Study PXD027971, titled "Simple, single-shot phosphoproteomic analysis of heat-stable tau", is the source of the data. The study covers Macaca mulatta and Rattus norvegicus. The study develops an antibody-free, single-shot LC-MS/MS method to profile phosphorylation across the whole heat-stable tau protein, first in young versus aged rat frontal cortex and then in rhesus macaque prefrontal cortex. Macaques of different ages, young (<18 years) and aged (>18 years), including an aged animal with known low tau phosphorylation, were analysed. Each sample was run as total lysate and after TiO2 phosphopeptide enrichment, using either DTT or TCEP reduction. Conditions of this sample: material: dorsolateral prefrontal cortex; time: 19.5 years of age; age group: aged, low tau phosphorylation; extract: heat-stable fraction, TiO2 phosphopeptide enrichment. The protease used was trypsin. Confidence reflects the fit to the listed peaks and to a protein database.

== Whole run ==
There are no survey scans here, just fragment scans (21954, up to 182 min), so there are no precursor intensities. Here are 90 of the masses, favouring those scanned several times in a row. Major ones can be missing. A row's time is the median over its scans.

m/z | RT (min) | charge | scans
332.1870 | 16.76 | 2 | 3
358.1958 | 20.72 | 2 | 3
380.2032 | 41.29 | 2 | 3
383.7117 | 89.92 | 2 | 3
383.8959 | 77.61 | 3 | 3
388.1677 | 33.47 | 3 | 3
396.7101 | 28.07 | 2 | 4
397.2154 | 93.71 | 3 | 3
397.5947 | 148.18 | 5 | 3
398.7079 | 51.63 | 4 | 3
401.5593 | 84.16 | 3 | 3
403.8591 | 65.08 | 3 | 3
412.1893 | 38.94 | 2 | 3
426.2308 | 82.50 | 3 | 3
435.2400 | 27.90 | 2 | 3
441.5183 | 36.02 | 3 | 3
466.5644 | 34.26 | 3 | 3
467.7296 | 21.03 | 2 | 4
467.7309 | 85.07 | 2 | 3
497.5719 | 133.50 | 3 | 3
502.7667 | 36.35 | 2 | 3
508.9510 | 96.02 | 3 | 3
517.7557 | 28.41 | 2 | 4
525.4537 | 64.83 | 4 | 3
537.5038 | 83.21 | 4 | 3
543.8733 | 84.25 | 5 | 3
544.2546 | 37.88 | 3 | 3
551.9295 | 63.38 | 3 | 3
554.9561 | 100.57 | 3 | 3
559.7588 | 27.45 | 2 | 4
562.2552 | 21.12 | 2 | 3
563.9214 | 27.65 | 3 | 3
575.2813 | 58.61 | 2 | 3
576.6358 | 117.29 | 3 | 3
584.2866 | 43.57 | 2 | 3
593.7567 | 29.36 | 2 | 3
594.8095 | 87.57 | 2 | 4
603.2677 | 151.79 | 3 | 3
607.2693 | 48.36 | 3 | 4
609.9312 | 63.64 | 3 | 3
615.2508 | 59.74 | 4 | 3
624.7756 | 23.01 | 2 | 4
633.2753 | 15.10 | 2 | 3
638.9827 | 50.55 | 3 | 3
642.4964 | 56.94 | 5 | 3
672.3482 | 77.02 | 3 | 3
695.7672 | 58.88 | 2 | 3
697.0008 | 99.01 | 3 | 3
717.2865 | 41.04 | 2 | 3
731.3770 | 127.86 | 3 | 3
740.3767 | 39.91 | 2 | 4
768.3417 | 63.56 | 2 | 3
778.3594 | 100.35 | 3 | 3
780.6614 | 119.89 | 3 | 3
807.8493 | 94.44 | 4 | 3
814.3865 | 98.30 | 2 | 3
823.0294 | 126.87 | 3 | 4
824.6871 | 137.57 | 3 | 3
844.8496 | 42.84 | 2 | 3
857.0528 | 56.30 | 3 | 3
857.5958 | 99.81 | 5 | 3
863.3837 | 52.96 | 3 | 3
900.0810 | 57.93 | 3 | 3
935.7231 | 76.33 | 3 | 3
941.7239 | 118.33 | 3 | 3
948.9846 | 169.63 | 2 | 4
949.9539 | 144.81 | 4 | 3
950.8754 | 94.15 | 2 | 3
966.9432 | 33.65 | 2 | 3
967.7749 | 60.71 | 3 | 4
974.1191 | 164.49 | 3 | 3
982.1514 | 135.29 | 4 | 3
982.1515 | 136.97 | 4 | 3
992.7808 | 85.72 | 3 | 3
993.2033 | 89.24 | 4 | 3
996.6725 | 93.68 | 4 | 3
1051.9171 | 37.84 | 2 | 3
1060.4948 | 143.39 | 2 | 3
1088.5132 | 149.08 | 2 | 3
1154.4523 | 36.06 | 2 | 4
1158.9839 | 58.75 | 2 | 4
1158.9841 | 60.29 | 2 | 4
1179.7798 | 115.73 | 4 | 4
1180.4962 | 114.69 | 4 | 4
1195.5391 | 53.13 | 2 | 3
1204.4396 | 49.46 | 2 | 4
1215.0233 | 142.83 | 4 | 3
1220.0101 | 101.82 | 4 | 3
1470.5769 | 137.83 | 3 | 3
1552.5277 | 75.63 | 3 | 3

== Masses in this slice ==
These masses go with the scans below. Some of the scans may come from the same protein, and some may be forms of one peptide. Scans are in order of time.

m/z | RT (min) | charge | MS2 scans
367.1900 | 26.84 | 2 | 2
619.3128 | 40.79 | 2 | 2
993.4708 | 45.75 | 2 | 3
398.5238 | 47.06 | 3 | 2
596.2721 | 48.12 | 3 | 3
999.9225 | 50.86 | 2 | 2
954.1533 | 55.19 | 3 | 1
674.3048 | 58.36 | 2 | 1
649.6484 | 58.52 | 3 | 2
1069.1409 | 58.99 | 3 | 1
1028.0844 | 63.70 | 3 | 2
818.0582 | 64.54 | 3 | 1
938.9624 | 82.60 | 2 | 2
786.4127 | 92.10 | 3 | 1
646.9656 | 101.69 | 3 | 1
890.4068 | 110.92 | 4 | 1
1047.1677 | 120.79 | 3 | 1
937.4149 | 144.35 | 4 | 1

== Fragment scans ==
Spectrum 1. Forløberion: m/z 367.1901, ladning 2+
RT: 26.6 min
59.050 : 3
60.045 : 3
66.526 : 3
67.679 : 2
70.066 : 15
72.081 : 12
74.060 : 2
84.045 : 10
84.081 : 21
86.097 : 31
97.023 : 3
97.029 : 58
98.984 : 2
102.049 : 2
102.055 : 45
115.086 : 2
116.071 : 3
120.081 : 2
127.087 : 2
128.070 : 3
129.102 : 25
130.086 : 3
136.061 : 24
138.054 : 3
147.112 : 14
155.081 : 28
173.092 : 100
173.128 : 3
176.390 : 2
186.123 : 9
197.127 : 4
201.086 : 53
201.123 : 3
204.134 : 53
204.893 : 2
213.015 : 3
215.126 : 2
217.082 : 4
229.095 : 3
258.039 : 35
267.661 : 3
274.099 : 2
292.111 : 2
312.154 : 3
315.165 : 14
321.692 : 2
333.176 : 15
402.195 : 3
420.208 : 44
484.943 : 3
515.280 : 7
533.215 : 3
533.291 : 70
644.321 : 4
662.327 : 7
Likeliest peptide: AELSEGK 95%
From: Tropomyosin 1 (TPM1, F7GV63)
Labelled peaks:
a2+ 173.092
y5+ 533.291
y2+ 204.134
b2+ 201.086
imm. E 102.055
y4+ 420.208
imm. L/I 86.097
y1-H2O+ 129.102
imm. K-NH3 84.081
y3+ 333.176
y1+ 147.112
y3-H2O+ 315.165
imm. E-H2O 84.045
y2-H2O+ 186.123
y6+ 662.327
y5-H2O+ 515.280
y6-H2O+ 644.321
int(SE) 217.082
y1-NH3+ 130.086
int(LS) 201.123
y4-H2O+ 402.195
int(LS-CO) 173.128
imm. S 60.045

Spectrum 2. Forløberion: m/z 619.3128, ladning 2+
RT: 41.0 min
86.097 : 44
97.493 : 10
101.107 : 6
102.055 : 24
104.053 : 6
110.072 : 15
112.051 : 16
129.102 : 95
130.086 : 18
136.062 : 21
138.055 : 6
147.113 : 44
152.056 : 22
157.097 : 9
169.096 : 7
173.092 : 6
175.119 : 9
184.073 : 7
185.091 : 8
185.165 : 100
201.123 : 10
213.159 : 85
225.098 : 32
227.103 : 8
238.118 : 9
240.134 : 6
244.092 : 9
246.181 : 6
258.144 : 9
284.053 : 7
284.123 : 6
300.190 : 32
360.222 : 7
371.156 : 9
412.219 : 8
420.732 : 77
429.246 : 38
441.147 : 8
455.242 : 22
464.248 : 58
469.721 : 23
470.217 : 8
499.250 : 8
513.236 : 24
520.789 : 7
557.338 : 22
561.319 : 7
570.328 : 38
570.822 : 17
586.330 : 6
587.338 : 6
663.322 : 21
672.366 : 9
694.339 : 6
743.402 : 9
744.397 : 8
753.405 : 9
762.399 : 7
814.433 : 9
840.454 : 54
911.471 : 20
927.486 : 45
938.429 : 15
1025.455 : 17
Likeliest peptide: VLSPADKS(+79.97)NVK 99%
From: Hemoglobin subunit alpha (HBA, P63108) (or a close relative)
Labelled peaks:
a2+ 185.165
y1-H2O+ 129.102
b2+ 213.159
y8-H3PO4++ 420.732
y9-H3PO4++ 464.248
y8-H3PO4+ 840.454
y9-H3PO4+ 927.486
y1+ 147.113
imm. L/I 86.097
parent-H3PO4++ 570.328
y4-H3PO4+ 429.246
b3+ 300.190
y9++ 513.236
y8++ 469.721
y5-H3PO4+ 557.338
y1-NH3+ 130.086
y9+ 1025.455
y8+ 938.429
int(LS) 201.123
int(SP-CO) 157.097
y6-H3PO4+ 672.366
y7-H3PO4+ 743.402
int(SPAD) 371.156
int(SP) 185.091
int(PADK) 412.219
int(PA) 169.096
y3+ 360.222
y10-H3PO4++ 520.789
imm. K 101.107
y2+ 246.181
int(PAD) 284.123

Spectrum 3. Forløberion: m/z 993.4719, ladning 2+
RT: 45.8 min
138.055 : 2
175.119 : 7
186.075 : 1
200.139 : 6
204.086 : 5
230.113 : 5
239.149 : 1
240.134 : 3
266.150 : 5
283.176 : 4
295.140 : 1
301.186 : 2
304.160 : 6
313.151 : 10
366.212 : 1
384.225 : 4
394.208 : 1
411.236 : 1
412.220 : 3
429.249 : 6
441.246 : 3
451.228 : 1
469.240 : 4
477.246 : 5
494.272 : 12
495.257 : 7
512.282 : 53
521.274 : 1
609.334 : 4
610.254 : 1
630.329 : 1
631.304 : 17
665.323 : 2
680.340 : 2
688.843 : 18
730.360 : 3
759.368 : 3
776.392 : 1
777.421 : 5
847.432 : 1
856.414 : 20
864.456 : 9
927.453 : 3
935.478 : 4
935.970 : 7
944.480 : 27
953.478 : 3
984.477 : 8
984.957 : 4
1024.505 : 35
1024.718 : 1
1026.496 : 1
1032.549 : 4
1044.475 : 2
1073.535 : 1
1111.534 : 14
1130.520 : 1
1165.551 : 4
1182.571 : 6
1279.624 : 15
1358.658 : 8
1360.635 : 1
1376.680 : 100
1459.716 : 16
Likeliest peptide: AKTQT(+79.97)PPASPAPQPTEER 99%
From: Src substrate cortactin (CTTN, A0A1D5RDP4)
Labelled peaks:
y13+ 1376.680
b5-H3PO4+ 512.282
y9+ 1024.505
parent-H3PO4++ 944.480
y7+ 856.414
y13++ 688.843
y5+ 631.304
y14-H3PO4+ 1459.716
y12+ 1279.624
y10+ 1111.534
b9-H3PO4+ 864.456
y13-H2O+ 1358.658
y1+ 175.119
b2+ 200.139
y2+ 304.160
y11+ 1182.571
b4+ 429.249
int(PPA) 266.150
int(TQ) 230.113
b8-H3PO4+ 777.421
b6-H3PO4+ 609.334
b3-H2O+ 283.176
b11-H3PO4+ 1032.549
parent-NH3++ 984.957
y11-NH3+ 1165.551
b4-NH3+ 412.220
y6+ 759.368
y8+ 927.453
y14-H3PO4++ 730.360
b3+ 301.186
int(PAPQ) 394.208
b11+ 1130.520
b4-H2O+ 411.236
int(PPASPA) 521.274
b5+ 610.254

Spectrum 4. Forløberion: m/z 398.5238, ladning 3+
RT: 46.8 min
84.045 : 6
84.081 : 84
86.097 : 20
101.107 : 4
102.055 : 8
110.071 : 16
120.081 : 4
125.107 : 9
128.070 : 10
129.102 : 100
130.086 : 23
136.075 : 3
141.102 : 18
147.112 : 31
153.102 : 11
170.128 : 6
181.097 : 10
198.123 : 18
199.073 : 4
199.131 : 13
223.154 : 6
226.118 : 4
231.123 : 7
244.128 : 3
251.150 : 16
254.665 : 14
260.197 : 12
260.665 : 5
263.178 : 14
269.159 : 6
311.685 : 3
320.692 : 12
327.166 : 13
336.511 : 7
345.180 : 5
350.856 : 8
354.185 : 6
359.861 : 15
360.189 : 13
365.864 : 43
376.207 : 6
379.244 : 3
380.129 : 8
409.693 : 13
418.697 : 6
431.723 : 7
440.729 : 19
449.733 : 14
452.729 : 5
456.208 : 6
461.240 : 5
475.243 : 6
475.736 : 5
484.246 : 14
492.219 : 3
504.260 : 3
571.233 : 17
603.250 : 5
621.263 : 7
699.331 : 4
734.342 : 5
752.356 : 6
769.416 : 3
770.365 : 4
Likeliest peptide: S(+79.97)KEEDKHLK 99%
From: Osteopontin isoform a (SPP1, F7F5M6)
Labelled peaks:
y1-H2O+ 129.102
imm. K-NH3 84.081
parent-H3PO4+++ 365.864
y1+ 147.112
y1-NH3+ 130.086
imm. L/I 86.097
y7-H2O++ 440.729
b2-H3PO4+ 198.123
b5-H3PO4+ 571.233
imm. H 110.071
y4++ 263.178
y4-NH3++ 254.665
y7++ 449.733
y3++ 199.131
b3-H3PO4+ 327.166
y2+ 260.197
y5++ 320.692
imm. E 102.055
b8-H3PO4++ 475.243
imm. E-H2O 84.045
b7-H3PO4++ 418.697
b4-H3PO4+ 456.208
y6-H2O++ 376.207
b6-H3PO4+ 699.331
imm. K 101.107
y5-H2O++ 311.685
y3-H2O+ 379.244
y6+ 769.416

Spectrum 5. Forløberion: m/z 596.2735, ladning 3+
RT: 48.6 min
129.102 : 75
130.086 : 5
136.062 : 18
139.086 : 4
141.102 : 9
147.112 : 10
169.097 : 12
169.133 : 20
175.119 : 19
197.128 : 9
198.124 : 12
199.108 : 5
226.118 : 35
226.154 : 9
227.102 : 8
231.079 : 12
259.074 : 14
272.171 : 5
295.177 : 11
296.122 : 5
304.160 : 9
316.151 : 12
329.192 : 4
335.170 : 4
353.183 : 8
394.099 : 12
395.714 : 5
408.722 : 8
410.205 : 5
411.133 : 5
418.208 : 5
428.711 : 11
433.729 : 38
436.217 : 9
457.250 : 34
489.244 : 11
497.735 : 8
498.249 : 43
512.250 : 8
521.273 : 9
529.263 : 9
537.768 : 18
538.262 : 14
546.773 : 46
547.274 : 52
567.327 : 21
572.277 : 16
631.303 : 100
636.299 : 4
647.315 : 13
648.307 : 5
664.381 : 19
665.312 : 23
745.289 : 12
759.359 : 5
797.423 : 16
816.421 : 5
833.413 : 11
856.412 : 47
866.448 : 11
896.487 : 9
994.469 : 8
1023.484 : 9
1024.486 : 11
Relative to scan 3, the neutral mass is about 199.13 Da lighter. Shared peaks include that scan's y1+, y2+, y5+, y6+, y7+ and y9+. Shifted by that mass: scan 3's b5+ to 411.133 (b3+ here).
Likeliest peptide: T(+79.97)QTPPASPAPQPTEER 65%; or TQT(+79.97)PPASPAPQPTEER 30%
The site of the modification is ambiguous.
From: Src substrate cortactin (CTTN, A0A1D5RDP4)
Labelled peaks (top candidate):
y5+ 631.303
y10-H2O++ 547.274
y7+ 856.412
b7-H3PO4+ 665.312
y1+ 175.119
y5++ 316.151
b7-H2O+ 745.289
b3-NH3+ 394.099
y9+ 1024.486
b9-H3PO4+ 833.413
y7++ 428.711
y2+ 304.160
int(PPASPA) 521.273
int(PPAS) 353.183
b3+ 411.133
b4-H3PO4+ 410.205
y6+ 759.359

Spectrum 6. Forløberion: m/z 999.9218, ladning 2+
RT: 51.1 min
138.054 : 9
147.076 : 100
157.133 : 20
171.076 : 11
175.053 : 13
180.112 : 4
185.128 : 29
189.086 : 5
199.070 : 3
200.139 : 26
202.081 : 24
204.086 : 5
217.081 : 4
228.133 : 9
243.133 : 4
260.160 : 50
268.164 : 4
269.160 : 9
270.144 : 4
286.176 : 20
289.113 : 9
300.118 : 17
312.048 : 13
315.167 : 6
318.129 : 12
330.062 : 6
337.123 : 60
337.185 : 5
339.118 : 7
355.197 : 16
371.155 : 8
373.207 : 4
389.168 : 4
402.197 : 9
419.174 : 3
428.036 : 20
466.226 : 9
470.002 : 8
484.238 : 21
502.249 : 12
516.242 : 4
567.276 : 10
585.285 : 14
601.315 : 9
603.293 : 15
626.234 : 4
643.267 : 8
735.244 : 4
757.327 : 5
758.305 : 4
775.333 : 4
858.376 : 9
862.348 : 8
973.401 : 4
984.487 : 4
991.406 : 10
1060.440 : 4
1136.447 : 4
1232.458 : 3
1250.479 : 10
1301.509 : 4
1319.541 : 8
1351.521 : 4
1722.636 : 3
Likeliest peptide: unidentified

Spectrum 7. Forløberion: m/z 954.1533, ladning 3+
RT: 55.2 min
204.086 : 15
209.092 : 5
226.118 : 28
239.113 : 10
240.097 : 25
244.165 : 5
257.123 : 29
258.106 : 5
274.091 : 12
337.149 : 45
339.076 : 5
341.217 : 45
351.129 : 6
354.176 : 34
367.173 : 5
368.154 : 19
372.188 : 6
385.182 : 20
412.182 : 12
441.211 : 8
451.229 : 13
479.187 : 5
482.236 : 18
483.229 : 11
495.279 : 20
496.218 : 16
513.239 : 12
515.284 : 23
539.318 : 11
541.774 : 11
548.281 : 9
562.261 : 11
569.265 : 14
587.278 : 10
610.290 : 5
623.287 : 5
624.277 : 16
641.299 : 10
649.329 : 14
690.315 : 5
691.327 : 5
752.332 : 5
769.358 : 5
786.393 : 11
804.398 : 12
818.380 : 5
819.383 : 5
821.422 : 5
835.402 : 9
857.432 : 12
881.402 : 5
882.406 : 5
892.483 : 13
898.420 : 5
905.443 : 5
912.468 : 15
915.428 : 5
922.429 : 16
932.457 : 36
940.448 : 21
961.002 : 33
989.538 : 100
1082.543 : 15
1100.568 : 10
Likeliest peptide: GSGVAQSPQQPPPQQQQQPPQQPTPPK 90%
From: Phosphofurin acidic cluster sorting protein 1 (PACS1, A0A1D5R6F6)
Labelled peaks:
y9+ 989.538
y3+ 341.217
b5-H2O+ 354.176
y17++ 961.002
int(QQ) 257.123
int(PQ) 226.118
b10+ 940.448
y9++ 495.279
int(QQQ) 385.182
b6-H2O+ 482.236
b10-H2O+ 922.429
y16++ 912.468
int(PPQQPT) 649.329
b7-H2O+ 569.265
int(PQQP) 451.229
y8+ 892.483
int(QQQQ) 513.239
y5+ 539.318
y10-NH3+ 1100.568
b7+ 587.278
int(PQQPP) 548.281
int(QSPQ) 441.211
b5+ 372.188
int(PQQQQ) 610.290
y2+ 244.165

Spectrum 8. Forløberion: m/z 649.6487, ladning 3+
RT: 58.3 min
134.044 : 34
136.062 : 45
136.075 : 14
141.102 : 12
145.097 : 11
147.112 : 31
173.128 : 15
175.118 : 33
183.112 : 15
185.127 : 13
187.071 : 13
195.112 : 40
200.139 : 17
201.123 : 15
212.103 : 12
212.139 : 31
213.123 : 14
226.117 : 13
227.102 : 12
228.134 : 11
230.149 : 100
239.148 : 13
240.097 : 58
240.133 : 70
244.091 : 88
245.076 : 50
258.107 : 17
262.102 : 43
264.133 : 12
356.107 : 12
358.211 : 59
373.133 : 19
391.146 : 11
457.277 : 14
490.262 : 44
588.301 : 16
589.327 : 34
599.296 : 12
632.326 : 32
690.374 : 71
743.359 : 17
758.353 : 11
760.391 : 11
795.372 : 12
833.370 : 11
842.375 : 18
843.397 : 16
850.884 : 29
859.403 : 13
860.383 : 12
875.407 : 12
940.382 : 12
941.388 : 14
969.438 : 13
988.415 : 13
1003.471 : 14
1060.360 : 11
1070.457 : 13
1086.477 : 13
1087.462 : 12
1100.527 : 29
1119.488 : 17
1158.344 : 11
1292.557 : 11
Likeliest peptide: not identified

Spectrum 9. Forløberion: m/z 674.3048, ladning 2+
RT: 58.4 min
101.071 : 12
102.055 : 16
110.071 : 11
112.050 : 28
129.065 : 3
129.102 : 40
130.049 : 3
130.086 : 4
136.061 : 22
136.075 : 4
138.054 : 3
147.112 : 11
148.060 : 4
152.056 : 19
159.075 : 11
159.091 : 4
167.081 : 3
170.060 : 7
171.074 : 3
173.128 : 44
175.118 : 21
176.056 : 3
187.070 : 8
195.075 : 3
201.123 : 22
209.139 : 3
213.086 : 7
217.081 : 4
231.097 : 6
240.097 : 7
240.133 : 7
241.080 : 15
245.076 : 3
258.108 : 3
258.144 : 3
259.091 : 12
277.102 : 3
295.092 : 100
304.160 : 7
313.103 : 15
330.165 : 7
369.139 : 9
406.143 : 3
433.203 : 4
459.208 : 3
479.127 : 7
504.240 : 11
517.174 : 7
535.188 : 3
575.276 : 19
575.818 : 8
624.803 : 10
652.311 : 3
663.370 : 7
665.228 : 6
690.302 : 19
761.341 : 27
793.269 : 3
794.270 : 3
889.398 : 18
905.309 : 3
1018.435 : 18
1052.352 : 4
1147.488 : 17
Likeliest peptide: SLQ(+0.98)EQADAAEER 99%
From: Tropomyosin alpha-1 chain isoform 6 (TPM1, H9F3B5)
Labelled peaks:
a2+ 173.128
y7+ 761.341
b2+ 201.123
y1+ 175.118
y5+ 575.276
y6+ 690.302
y9+ 1018.435
y8+ 889.398
y10+ 1147.488
imm. E 102.055
imm. Q 101.071
y4+ 504.240
y2+ 304.160
b3+ 330.165
y3+ 433.203
b4+ 459.208
int(ADA) 258.108

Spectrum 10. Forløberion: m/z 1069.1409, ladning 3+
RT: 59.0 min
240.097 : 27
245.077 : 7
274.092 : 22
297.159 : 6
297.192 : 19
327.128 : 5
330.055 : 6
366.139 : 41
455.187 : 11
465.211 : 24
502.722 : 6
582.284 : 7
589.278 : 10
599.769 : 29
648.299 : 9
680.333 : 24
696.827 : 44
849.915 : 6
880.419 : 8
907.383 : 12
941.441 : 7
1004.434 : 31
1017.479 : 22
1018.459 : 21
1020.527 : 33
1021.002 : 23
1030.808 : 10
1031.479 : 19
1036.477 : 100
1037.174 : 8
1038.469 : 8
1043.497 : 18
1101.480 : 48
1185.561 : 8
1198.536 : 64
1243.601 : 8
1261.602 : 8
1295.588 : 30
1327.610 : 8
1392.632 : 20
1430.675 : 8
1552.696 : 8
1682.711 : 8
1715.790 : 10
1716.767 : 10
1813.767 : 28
Likeliest peptide: (-17.03)-QQSQPAKESS(+79.97)PPREEAPPPPPPTEDSC(+57.02)AK 70%; or (-17.03)-QQSQPAKES(+79.97)SPPREEAPPPPPPTEDSC(+57.02)AK 20%
The site of the modification is ambiguous.
From: DNA-binding protein SATB (SATB2, H9EQF6)
Labelled peaks (top candidate):
y19++ 1036.477
y11+ 1198.536
y10+ 1101.480
y13++ 696.827
y9+ 1004.434
y12+ 1295.588
y11++ 599.769
b16+ 1813.767
b2+ 240.097
int(PPREEA) 680.333
y4+ 465.211
y13+ 1392.632
int(PAK) 297.192
y8+ 907.383
b4+ 455.187
b16-H3PO4+ 1715.790
y12++ 648.299
b8+ 880.419
y24++ 1327.610
int(ED) 245.077
y9++ 502.722
b3+ 327.128

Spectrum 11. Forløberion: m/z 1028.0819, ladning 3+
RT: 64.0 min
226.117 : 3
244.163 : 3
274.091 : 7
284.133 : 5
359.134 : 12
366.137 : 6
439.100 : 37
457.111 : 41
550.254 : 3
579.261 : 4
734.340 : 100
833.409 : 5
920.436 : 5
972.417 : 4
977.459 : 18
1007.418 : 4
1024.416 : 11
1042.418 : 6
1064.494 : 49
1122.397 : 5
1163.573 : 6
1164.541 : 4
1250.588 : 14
Likeliest peptide: EDKS(+79.97)PSEESAPTTS(+79.97)PESVSGSVPSSGSSGR 50%; or EDKSPS(+79.97)EESAPTTS(+79.97)PESVSGSVPSSGSSGR 10%; or EDKS(+79.97)PSEESAPTT(+79.97)SPESVSGSVPSSGSSGR 5%; or EDKS(+79.97)PSEES(+79.97)APTTSPESVSGSVPSSGSSGR 5%
The site of the modification is ambiguous.
From: UV excision repair protein RAD23 (RAD23A, G7NLC4), if the peptide is right
Labelled peaks (top candidate):
y8+ 734.340
y12+ 1064.494
y11+ 977.459
y14+ 1250.588
b10-H3PO4+ 1042.418
y13+ 1163.573
b10-H2O+ 1122.397
y10+ 920.436
y9+ 833.409
y6+ 550.254

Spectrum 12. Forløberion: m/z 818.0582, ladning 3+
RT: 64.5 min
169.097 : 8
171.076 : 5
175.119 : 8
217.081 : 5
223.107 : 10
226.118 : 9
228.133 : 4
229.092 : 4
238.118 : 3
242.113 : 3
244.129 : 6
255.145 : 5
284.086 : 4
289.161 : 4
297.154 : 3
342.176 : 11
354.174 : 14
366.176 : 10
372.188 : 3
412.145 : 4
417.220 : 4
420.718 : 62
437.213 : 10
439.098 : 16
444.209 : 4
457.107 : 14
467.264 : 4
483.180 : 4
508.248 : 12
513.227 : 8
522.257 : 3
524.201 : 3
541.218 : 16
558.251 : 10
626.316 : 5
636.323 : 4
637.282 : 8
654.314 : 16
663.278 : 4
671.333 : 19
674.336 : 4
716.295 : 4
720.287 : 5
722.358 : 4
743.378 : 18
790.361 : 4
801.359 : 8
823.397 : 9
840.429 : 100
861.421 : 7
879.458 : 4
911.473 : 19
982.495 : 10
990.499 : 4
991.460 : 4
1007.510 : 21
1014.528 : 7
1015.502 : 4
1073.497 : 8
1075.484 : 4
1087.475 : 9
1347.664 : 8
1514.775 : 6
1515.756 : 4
Likeliest peptide: LPSPTSAPQQPAS(+79.97)QAAPPTQGQGR 85%
From: Synapsin-1 (SYN1, H9EU66)
Labelled peaks:
y8+ 840.429
y8++ 420.718
b10+ 1007.510
y9+ 911.473
y7+ 743.378
int(PQQ) 354.174
y10+ 982.495
int(PQ) 226.118
y8-NH3+ 823.397
y1+ 175.119
y14-H3PO4+ 1347.664
int(AP) 169.097
b16-H3PO4+ 1514.775
b9+ 879.458
y14-H3PO4++ 674.336
y4+ 417.220
b10-NH3+ 990.499
int(APQ) 297.154
y7++ 372.188

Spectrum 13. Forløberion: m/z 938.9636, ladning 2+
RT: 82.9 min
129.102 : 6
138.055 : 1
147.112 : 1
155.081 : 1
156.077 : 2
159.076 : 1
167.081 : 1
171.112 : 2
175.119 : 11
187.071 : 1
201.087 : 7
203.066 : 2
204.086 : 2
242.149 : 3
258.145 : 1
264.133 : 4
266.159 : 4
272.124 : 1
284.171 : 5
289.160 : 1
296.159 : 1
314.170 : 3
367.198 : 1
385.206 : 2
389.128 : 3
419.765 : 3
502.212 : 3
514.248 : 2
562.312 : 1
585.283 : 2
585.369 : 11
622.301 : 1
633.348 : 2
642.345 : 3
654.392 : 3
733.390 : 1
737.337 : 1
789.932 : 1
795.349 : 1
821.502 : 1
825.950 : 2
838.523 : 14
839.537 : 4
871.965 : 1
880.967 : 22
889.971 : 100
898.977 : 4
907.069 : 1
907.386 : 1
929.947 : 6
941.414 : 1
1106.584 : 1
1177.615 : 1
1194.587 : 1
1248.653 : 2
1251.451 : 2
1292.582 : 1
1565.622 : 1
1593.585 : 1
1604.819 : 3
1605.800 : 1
Likeliest peptide: EALAEAASES(+79.97)PRPTLVR 85%; or EALAEAAS(+79.97)ESPRPTLVR 15%
The site of the modification is ambiguous.
From: Na(+)/H(+) exchange regulatory cofactor NHE-RF1 (NHERF1, F6TPX1)
Labelled peaks (top candidate):
parent-H3PO4++ 889.971
y7+ 838.523
y1+ 175.119
y5+ 585.369
b2+ 201.087
parent-H2O++ 929.947
b3+ 314.170
b16-H3PO4+ 1604.819
b6+ 585.283
y12-H3PO4++ 633.348
b5+ 514.248
b4+ 385.206
y14-H3PO4++ 733.390
y7-NH3+ 821.502
b3-H2O+ 296.159
y10-H3PO4++ 562.312
b4-H2O+ 367.198
y15-H3PO4++ 789.932
int(AEA) 272.124
b10-H3PO4+ 941.414
int(AS) 159.076

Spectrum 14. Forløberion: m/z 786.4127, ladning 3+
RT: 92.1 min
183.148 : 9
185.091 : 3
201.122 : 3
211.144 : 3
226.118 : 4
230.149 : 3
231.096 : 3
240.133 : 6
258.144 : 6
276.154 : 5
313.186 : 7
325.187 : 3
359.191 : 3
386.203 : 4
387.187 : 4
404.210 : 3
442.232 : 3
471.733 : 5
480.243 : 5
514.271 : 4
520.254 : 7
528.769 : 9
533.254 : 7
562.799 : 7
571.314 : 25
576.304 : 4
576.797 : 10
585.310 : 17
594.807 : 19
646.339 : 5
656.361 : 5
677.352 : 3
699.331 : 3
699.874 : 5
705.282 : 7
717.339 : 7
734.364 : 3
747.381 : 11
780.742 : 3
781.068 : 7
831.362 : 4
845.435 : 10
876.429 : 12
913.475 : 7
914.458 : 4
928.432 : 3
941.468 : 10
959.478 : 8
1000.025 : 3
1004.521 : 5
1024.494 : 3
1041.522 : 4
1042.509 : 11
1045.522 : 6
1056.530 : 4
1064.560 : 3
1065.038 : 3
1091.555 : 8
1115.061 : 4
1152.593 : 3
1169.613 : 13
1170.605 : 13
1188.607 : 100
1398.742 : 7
Likeliest peptide: IWYYSTKVQLAELIDC(+57.02)LNK 35%
From: Nucleosome-remodeling factor subunit BPTF (EGK_08905, G7NJB7), if the peptide is right
Labelled peaks:
y10+ 1188.607
y10++ 594.807
y10-H2O+ 1170.605
b7++ 471.733
b8+ 1041.522
b8-NH3+ 1024.494
int(TK) 230.149
b11++ 677.352

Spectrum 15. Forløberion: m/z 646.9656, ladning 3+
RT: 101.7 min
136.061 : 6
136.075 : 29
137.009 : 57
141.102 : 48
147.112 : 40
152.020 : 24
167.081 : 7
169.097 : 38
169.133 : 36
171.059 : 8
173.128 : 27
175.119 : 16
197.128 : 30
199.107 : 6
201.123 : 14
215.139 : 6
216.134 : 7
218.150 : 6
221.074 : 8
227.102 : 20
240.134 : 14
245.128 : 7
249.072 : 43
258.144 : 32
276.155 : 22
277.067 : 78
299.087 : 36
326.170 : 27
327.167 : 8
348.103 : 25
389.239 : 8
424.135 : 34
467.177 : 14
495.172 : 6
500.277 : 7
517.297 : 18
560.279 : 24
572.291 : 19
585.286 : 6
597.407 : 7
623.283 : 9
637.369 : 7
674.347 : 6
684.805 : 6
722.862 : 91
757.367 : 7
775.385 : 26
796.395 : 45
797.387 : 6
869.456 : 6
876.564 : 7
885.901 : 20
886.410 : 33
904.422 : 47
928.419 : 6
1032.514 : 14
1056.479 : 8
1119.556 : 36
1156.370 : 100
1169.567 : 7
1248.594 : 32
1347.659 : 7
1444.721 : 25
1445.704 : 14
Likeliest peptide: MAATC(+57.02)GLKKASSDSIY(+79.97)R 40%; or MAATC(+57.02)GLKKASS(+79.97)DSIYR 20%; or MAATC(+57.02)GLKKASSDS(+79.97)IYR 15%; or MAATC(+57.02)GLKKAS(+79.97)SDSIYR 10%
The site of the modification is ambiguous.
From: RCG46327 (rCG_46327, A6ICT8, Rattus norvegicus)
Labelled peaks (top candidate):
y16++ 904.422
b11+ 1119.556
imm. Y 136.075
b11++ 560.279
y1+ 175.119
b10+ 1032.514
y11+ 1347.659
y11++ 674.347

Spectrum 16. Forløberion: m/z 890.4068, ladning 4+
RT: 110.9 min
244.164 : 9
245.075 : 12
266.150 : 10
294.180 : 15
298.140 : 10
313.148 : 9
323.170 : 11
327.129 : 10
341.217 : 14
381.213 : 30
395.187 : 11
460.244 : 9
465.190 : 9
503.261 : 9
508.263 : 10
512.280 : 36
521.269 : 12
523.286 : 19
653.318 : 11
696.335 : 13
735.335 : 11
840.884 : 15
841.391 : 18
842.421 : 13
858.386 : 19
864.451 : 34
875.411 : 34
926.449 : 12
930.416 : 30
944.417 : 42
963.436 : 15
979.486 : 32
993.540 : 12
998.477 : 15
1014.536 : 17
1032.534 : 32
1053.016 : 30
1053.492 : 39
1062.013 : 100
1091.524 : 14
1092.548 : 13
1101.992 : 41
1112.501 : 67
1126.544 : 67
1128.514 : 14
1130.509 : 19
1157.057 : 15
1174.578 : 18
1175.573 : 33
Likeliest peptide: AKTQT(+79.97)PPASPAPQPTEERLPSS(+79.97)PVYEDAASFK as its M+1 isotope 50%; or AKTQT(+79.97)PPASPAPQPTEERLPS(+79.97)SPVYEDAASFK as its M+1 isotope 15%; or AKT(+79.97)QTPPASPAPQPTEERLPSS(+79.97)PVYEDAASFK as its M+1 isotope 5%; or AKTQT(+79.97)PPAS(+79.97)PAPQPTEERLPSSPVYEDAASFK as its M+1 isotope 5%
The site of the modification is ambiguous.
From: Src substrate cortactin (CTTN, A0A1D5RDP4), if the peptide is right
Labelled peaks (top candidate):
y10+ 1126.544
b11-H2O+ 1112.501
b9-H2O+ 944.417
y19++ 1101.992
y18++ 1053.492
b5-H3PO4+ 512.280
b8+ 875.411
b9-H3PO4+ 864.451
b11-H3PO4+ 1032.534
y8+ 930.416
y3+ 381.213
y19-H3PO4++ 1053.016
y5+ 523.286
b8-NH3+ 858.386
b11+ 1130.509
y2+ 294.180
int(ED) 245.075
int(PPASPA) 521.269
int(PQP) 323.170
int(PPA) 266.150

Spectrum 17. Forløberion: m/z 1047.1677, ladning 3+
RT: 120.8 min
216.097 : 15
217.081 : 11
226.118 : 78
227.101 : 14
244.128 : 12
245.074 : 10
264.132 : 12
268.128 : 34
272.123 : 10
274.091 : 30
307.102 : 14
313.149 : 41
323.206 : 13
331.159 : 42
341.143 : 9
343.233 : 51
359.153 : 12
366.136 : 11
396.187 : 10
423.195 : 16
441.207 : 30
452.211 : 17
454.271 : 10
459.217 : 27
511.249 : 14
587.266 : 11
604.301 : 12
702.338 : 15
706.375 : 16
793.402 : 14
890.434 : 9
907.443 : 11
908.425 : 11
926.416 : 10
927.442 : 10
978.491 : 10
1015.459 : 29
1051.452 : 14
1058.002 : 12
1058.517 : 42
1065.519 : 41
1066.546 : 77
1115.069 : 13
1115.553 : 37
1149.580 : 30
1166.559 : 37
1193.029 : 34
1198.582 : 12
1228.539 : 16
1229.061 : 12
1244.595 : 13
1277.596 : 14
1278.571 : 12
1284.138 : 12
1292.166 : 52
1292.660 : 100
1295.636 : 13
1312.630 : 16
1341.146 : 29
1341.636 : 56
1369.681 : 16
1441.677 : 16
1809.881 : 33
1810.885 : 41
Likeliest peptide: GSVSQPSTPS(+79.97)PPKPTGIFQTSANSSFEPVK 85%
From: Protein transport protein sec16 (SEC16A, F7DM84)
Labelled peaks:
y25-H3PO4++ isotope 1292.660
b3-H2O+ 226.118
y20++ 1066.546
y25++ isotope 1341.636
y25-H3PO4++ 1292.166
y3+ 343.233
b4+ 331.159
y17+ isotope 1810.885
b4-H2O+ 313.149
y10+ 1065.519
y11+ 1166.559
y17+ 1809.881
y22-H3PO4++ 1149.580
b5-H2O+ 441.207
y25++ 1341.146
b5+ 459.217
y6+ 706.375
y13+ 1441.677
int(SQ) 216.097
y7+ 793.402
y12-NH3+ 1277.596
int(EP) 227.101
int(PPK) 323.206
b3+ 244.128
y22++ 1198.582
y8+ 907.443
y9+ 978.491
y4-H2O+ 454.271
y8-NH3+ 890.434

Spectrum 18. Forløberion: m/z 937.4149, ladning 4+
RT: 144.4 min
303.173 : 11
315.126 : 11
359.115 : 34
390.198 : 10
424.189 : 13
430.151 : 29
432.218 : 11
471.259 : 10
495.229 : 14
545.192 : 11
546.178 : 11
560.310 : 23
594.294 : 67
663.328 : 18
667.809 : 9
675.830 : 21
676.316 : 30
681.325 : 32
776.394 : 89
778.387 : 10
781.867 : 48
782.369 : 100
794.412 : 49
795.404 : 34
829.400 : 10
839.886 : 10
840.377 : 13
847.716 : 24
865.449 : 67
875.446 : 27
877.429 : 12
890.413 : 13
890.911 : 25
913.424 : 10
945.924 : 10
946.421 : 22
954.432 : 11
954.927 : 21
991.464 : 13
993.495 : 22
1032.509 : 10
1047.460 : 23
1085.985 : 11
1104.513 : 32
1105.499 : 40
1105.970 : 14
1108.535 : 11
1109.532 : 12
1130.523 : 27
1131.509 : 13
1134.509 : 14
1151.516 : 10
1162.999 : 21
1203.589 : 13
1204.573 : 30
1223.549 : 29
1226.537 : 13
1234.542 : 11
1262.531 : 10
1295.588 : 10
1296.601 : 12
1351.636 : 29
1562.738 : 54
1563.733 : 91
Likeliest peptide: ASAGHAVSIAQDDAGADDWETDPDFVN(+0.98)DVSEKEQR 50%; or ASAGHAVSIAQDDAGADDWETDPDFVNDVSEKEQR as its M+1 isotope 5%
The 1 Da shift has two readings: isotope or deamidation.
From: Src substrate cortactin (CTTN, A0A1D5RDP4), if the peptide is right
Labelled peaks (top candidate):
y13++ 782.369
y13+ 1563.733
y6+ 776.394
b10+ 865.449
b7+ 594.294
b9+ 794.412
y9+ 1105.499
int(QDD) 359.115
b8+ 681.325
y10+ 1204.573
b15++ 676.316
b13+ 1223.549
int(AQDD) 430.151
b15+ 1351.636
y7+ 875.446
y15++ isotope 890.911
y4+ 560.310
b11+ 993.495
y16-NH3++ 946.421
y16++ 954.927
y19++ 1162.999
b8-H2O+ 663.328
b6+ 495.229
b5+ 424.189
y15++ 890.413
b12+ isotope 1109.532
y3+ 432.218
b12+ 1108.535
int(DDWE) 546.178
y2+ 303.173
int(AQD) 315.126
y22++ 1262.531
y16-H2O++ 945.924
y14++ 839.886
b15-NH3++ 667.809

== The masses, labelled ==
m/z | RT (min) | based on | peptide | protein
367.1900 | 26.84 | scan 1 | AELSEGK | TPM1
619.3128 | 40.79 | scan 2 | VLSPADKS(+79.97)NVK | HBA (or a close relative)
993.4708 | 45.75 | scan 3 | AKTQT(+79.97)PPASPAPQPTEER | CTTN
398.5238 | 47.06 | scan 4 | S(+79.97)KEEDKHLK | SPP1
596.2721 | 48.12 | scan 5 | T(+79.97)QTPPASPAPQPTEER (site uncertain) | CTTN
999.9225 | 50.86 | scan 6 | unlabelled | -
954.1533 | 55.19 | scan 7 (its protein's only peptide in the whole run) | GSGVAQSPQQPPPQQQQQPPQQPTPPK | PACS1 (rests on one peptide)
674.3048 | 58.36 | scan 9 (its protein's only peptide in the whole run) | SLQ(+0.98)EQADAAEER | TPM1 (rests on one peptide)
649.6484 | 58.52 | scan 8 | unlabelled | -
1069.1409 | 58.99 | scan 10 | (-17.03)-QQSQPAKESS(+79.97)PPREEAPPPPPPTEDSC(+57.02)AK (site uncertain) | SATB2
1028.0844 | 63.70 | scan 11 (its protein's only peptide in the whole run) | EDKS(+79.97)PSEESAPTTS(+79.97)PESVSGSVPSSGSSGR (only a guess) | RAD23A, if the peptide is right (rests on one peptide)
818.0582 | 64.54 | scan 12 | LPSPTSAPQQPAS(+79.97)QAAPPTQGQGR | SYN1
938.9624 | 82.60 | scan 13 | EALAEAASES(+79.97)PRPTLVR (site uncertain) | NHERF1
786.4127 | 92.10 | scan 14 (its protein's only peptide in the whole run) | IWYYSTKVQLAELIDC(+57.02)LNK (only a guess) | Nucleosome-remodeling factor subunit BPTF (G7NJB7), if the peptide is right (rests on one peptide)
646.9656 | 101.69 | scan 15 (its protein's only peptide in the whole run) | MAATC(+57.02)GLKKASSDSIY(+79.97)R (site uncertain) | RCG46327 (A6ICT8) (rests on one peptide)
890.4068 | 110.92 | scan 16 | AKTQT(+79.97)PPASPAPQPTEERLPSS(+79.97)PVYEDAASFK as its M+1 isotope (uncertain) | CTTN, if the peptide is right
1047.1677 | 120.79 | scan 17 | GSVSQPSTPS(+79.97)PPKPTGIFQTSANSSFEPVK | SEC16A
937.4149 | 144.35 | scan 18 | ASAGHAVSIAQDDAGADDWETDPDFVN(+0.98)DVSEKEQR (uncertain) | CTTN, if the peptide is right

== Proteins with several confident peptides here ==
- Scans 3 and 5: 2 peptides of Src substrate cortactin (CTTN, A0A1D5RDP4). These scans cover residues 413-430 of its 566 residues. Scans 16 and 18 may belong here too.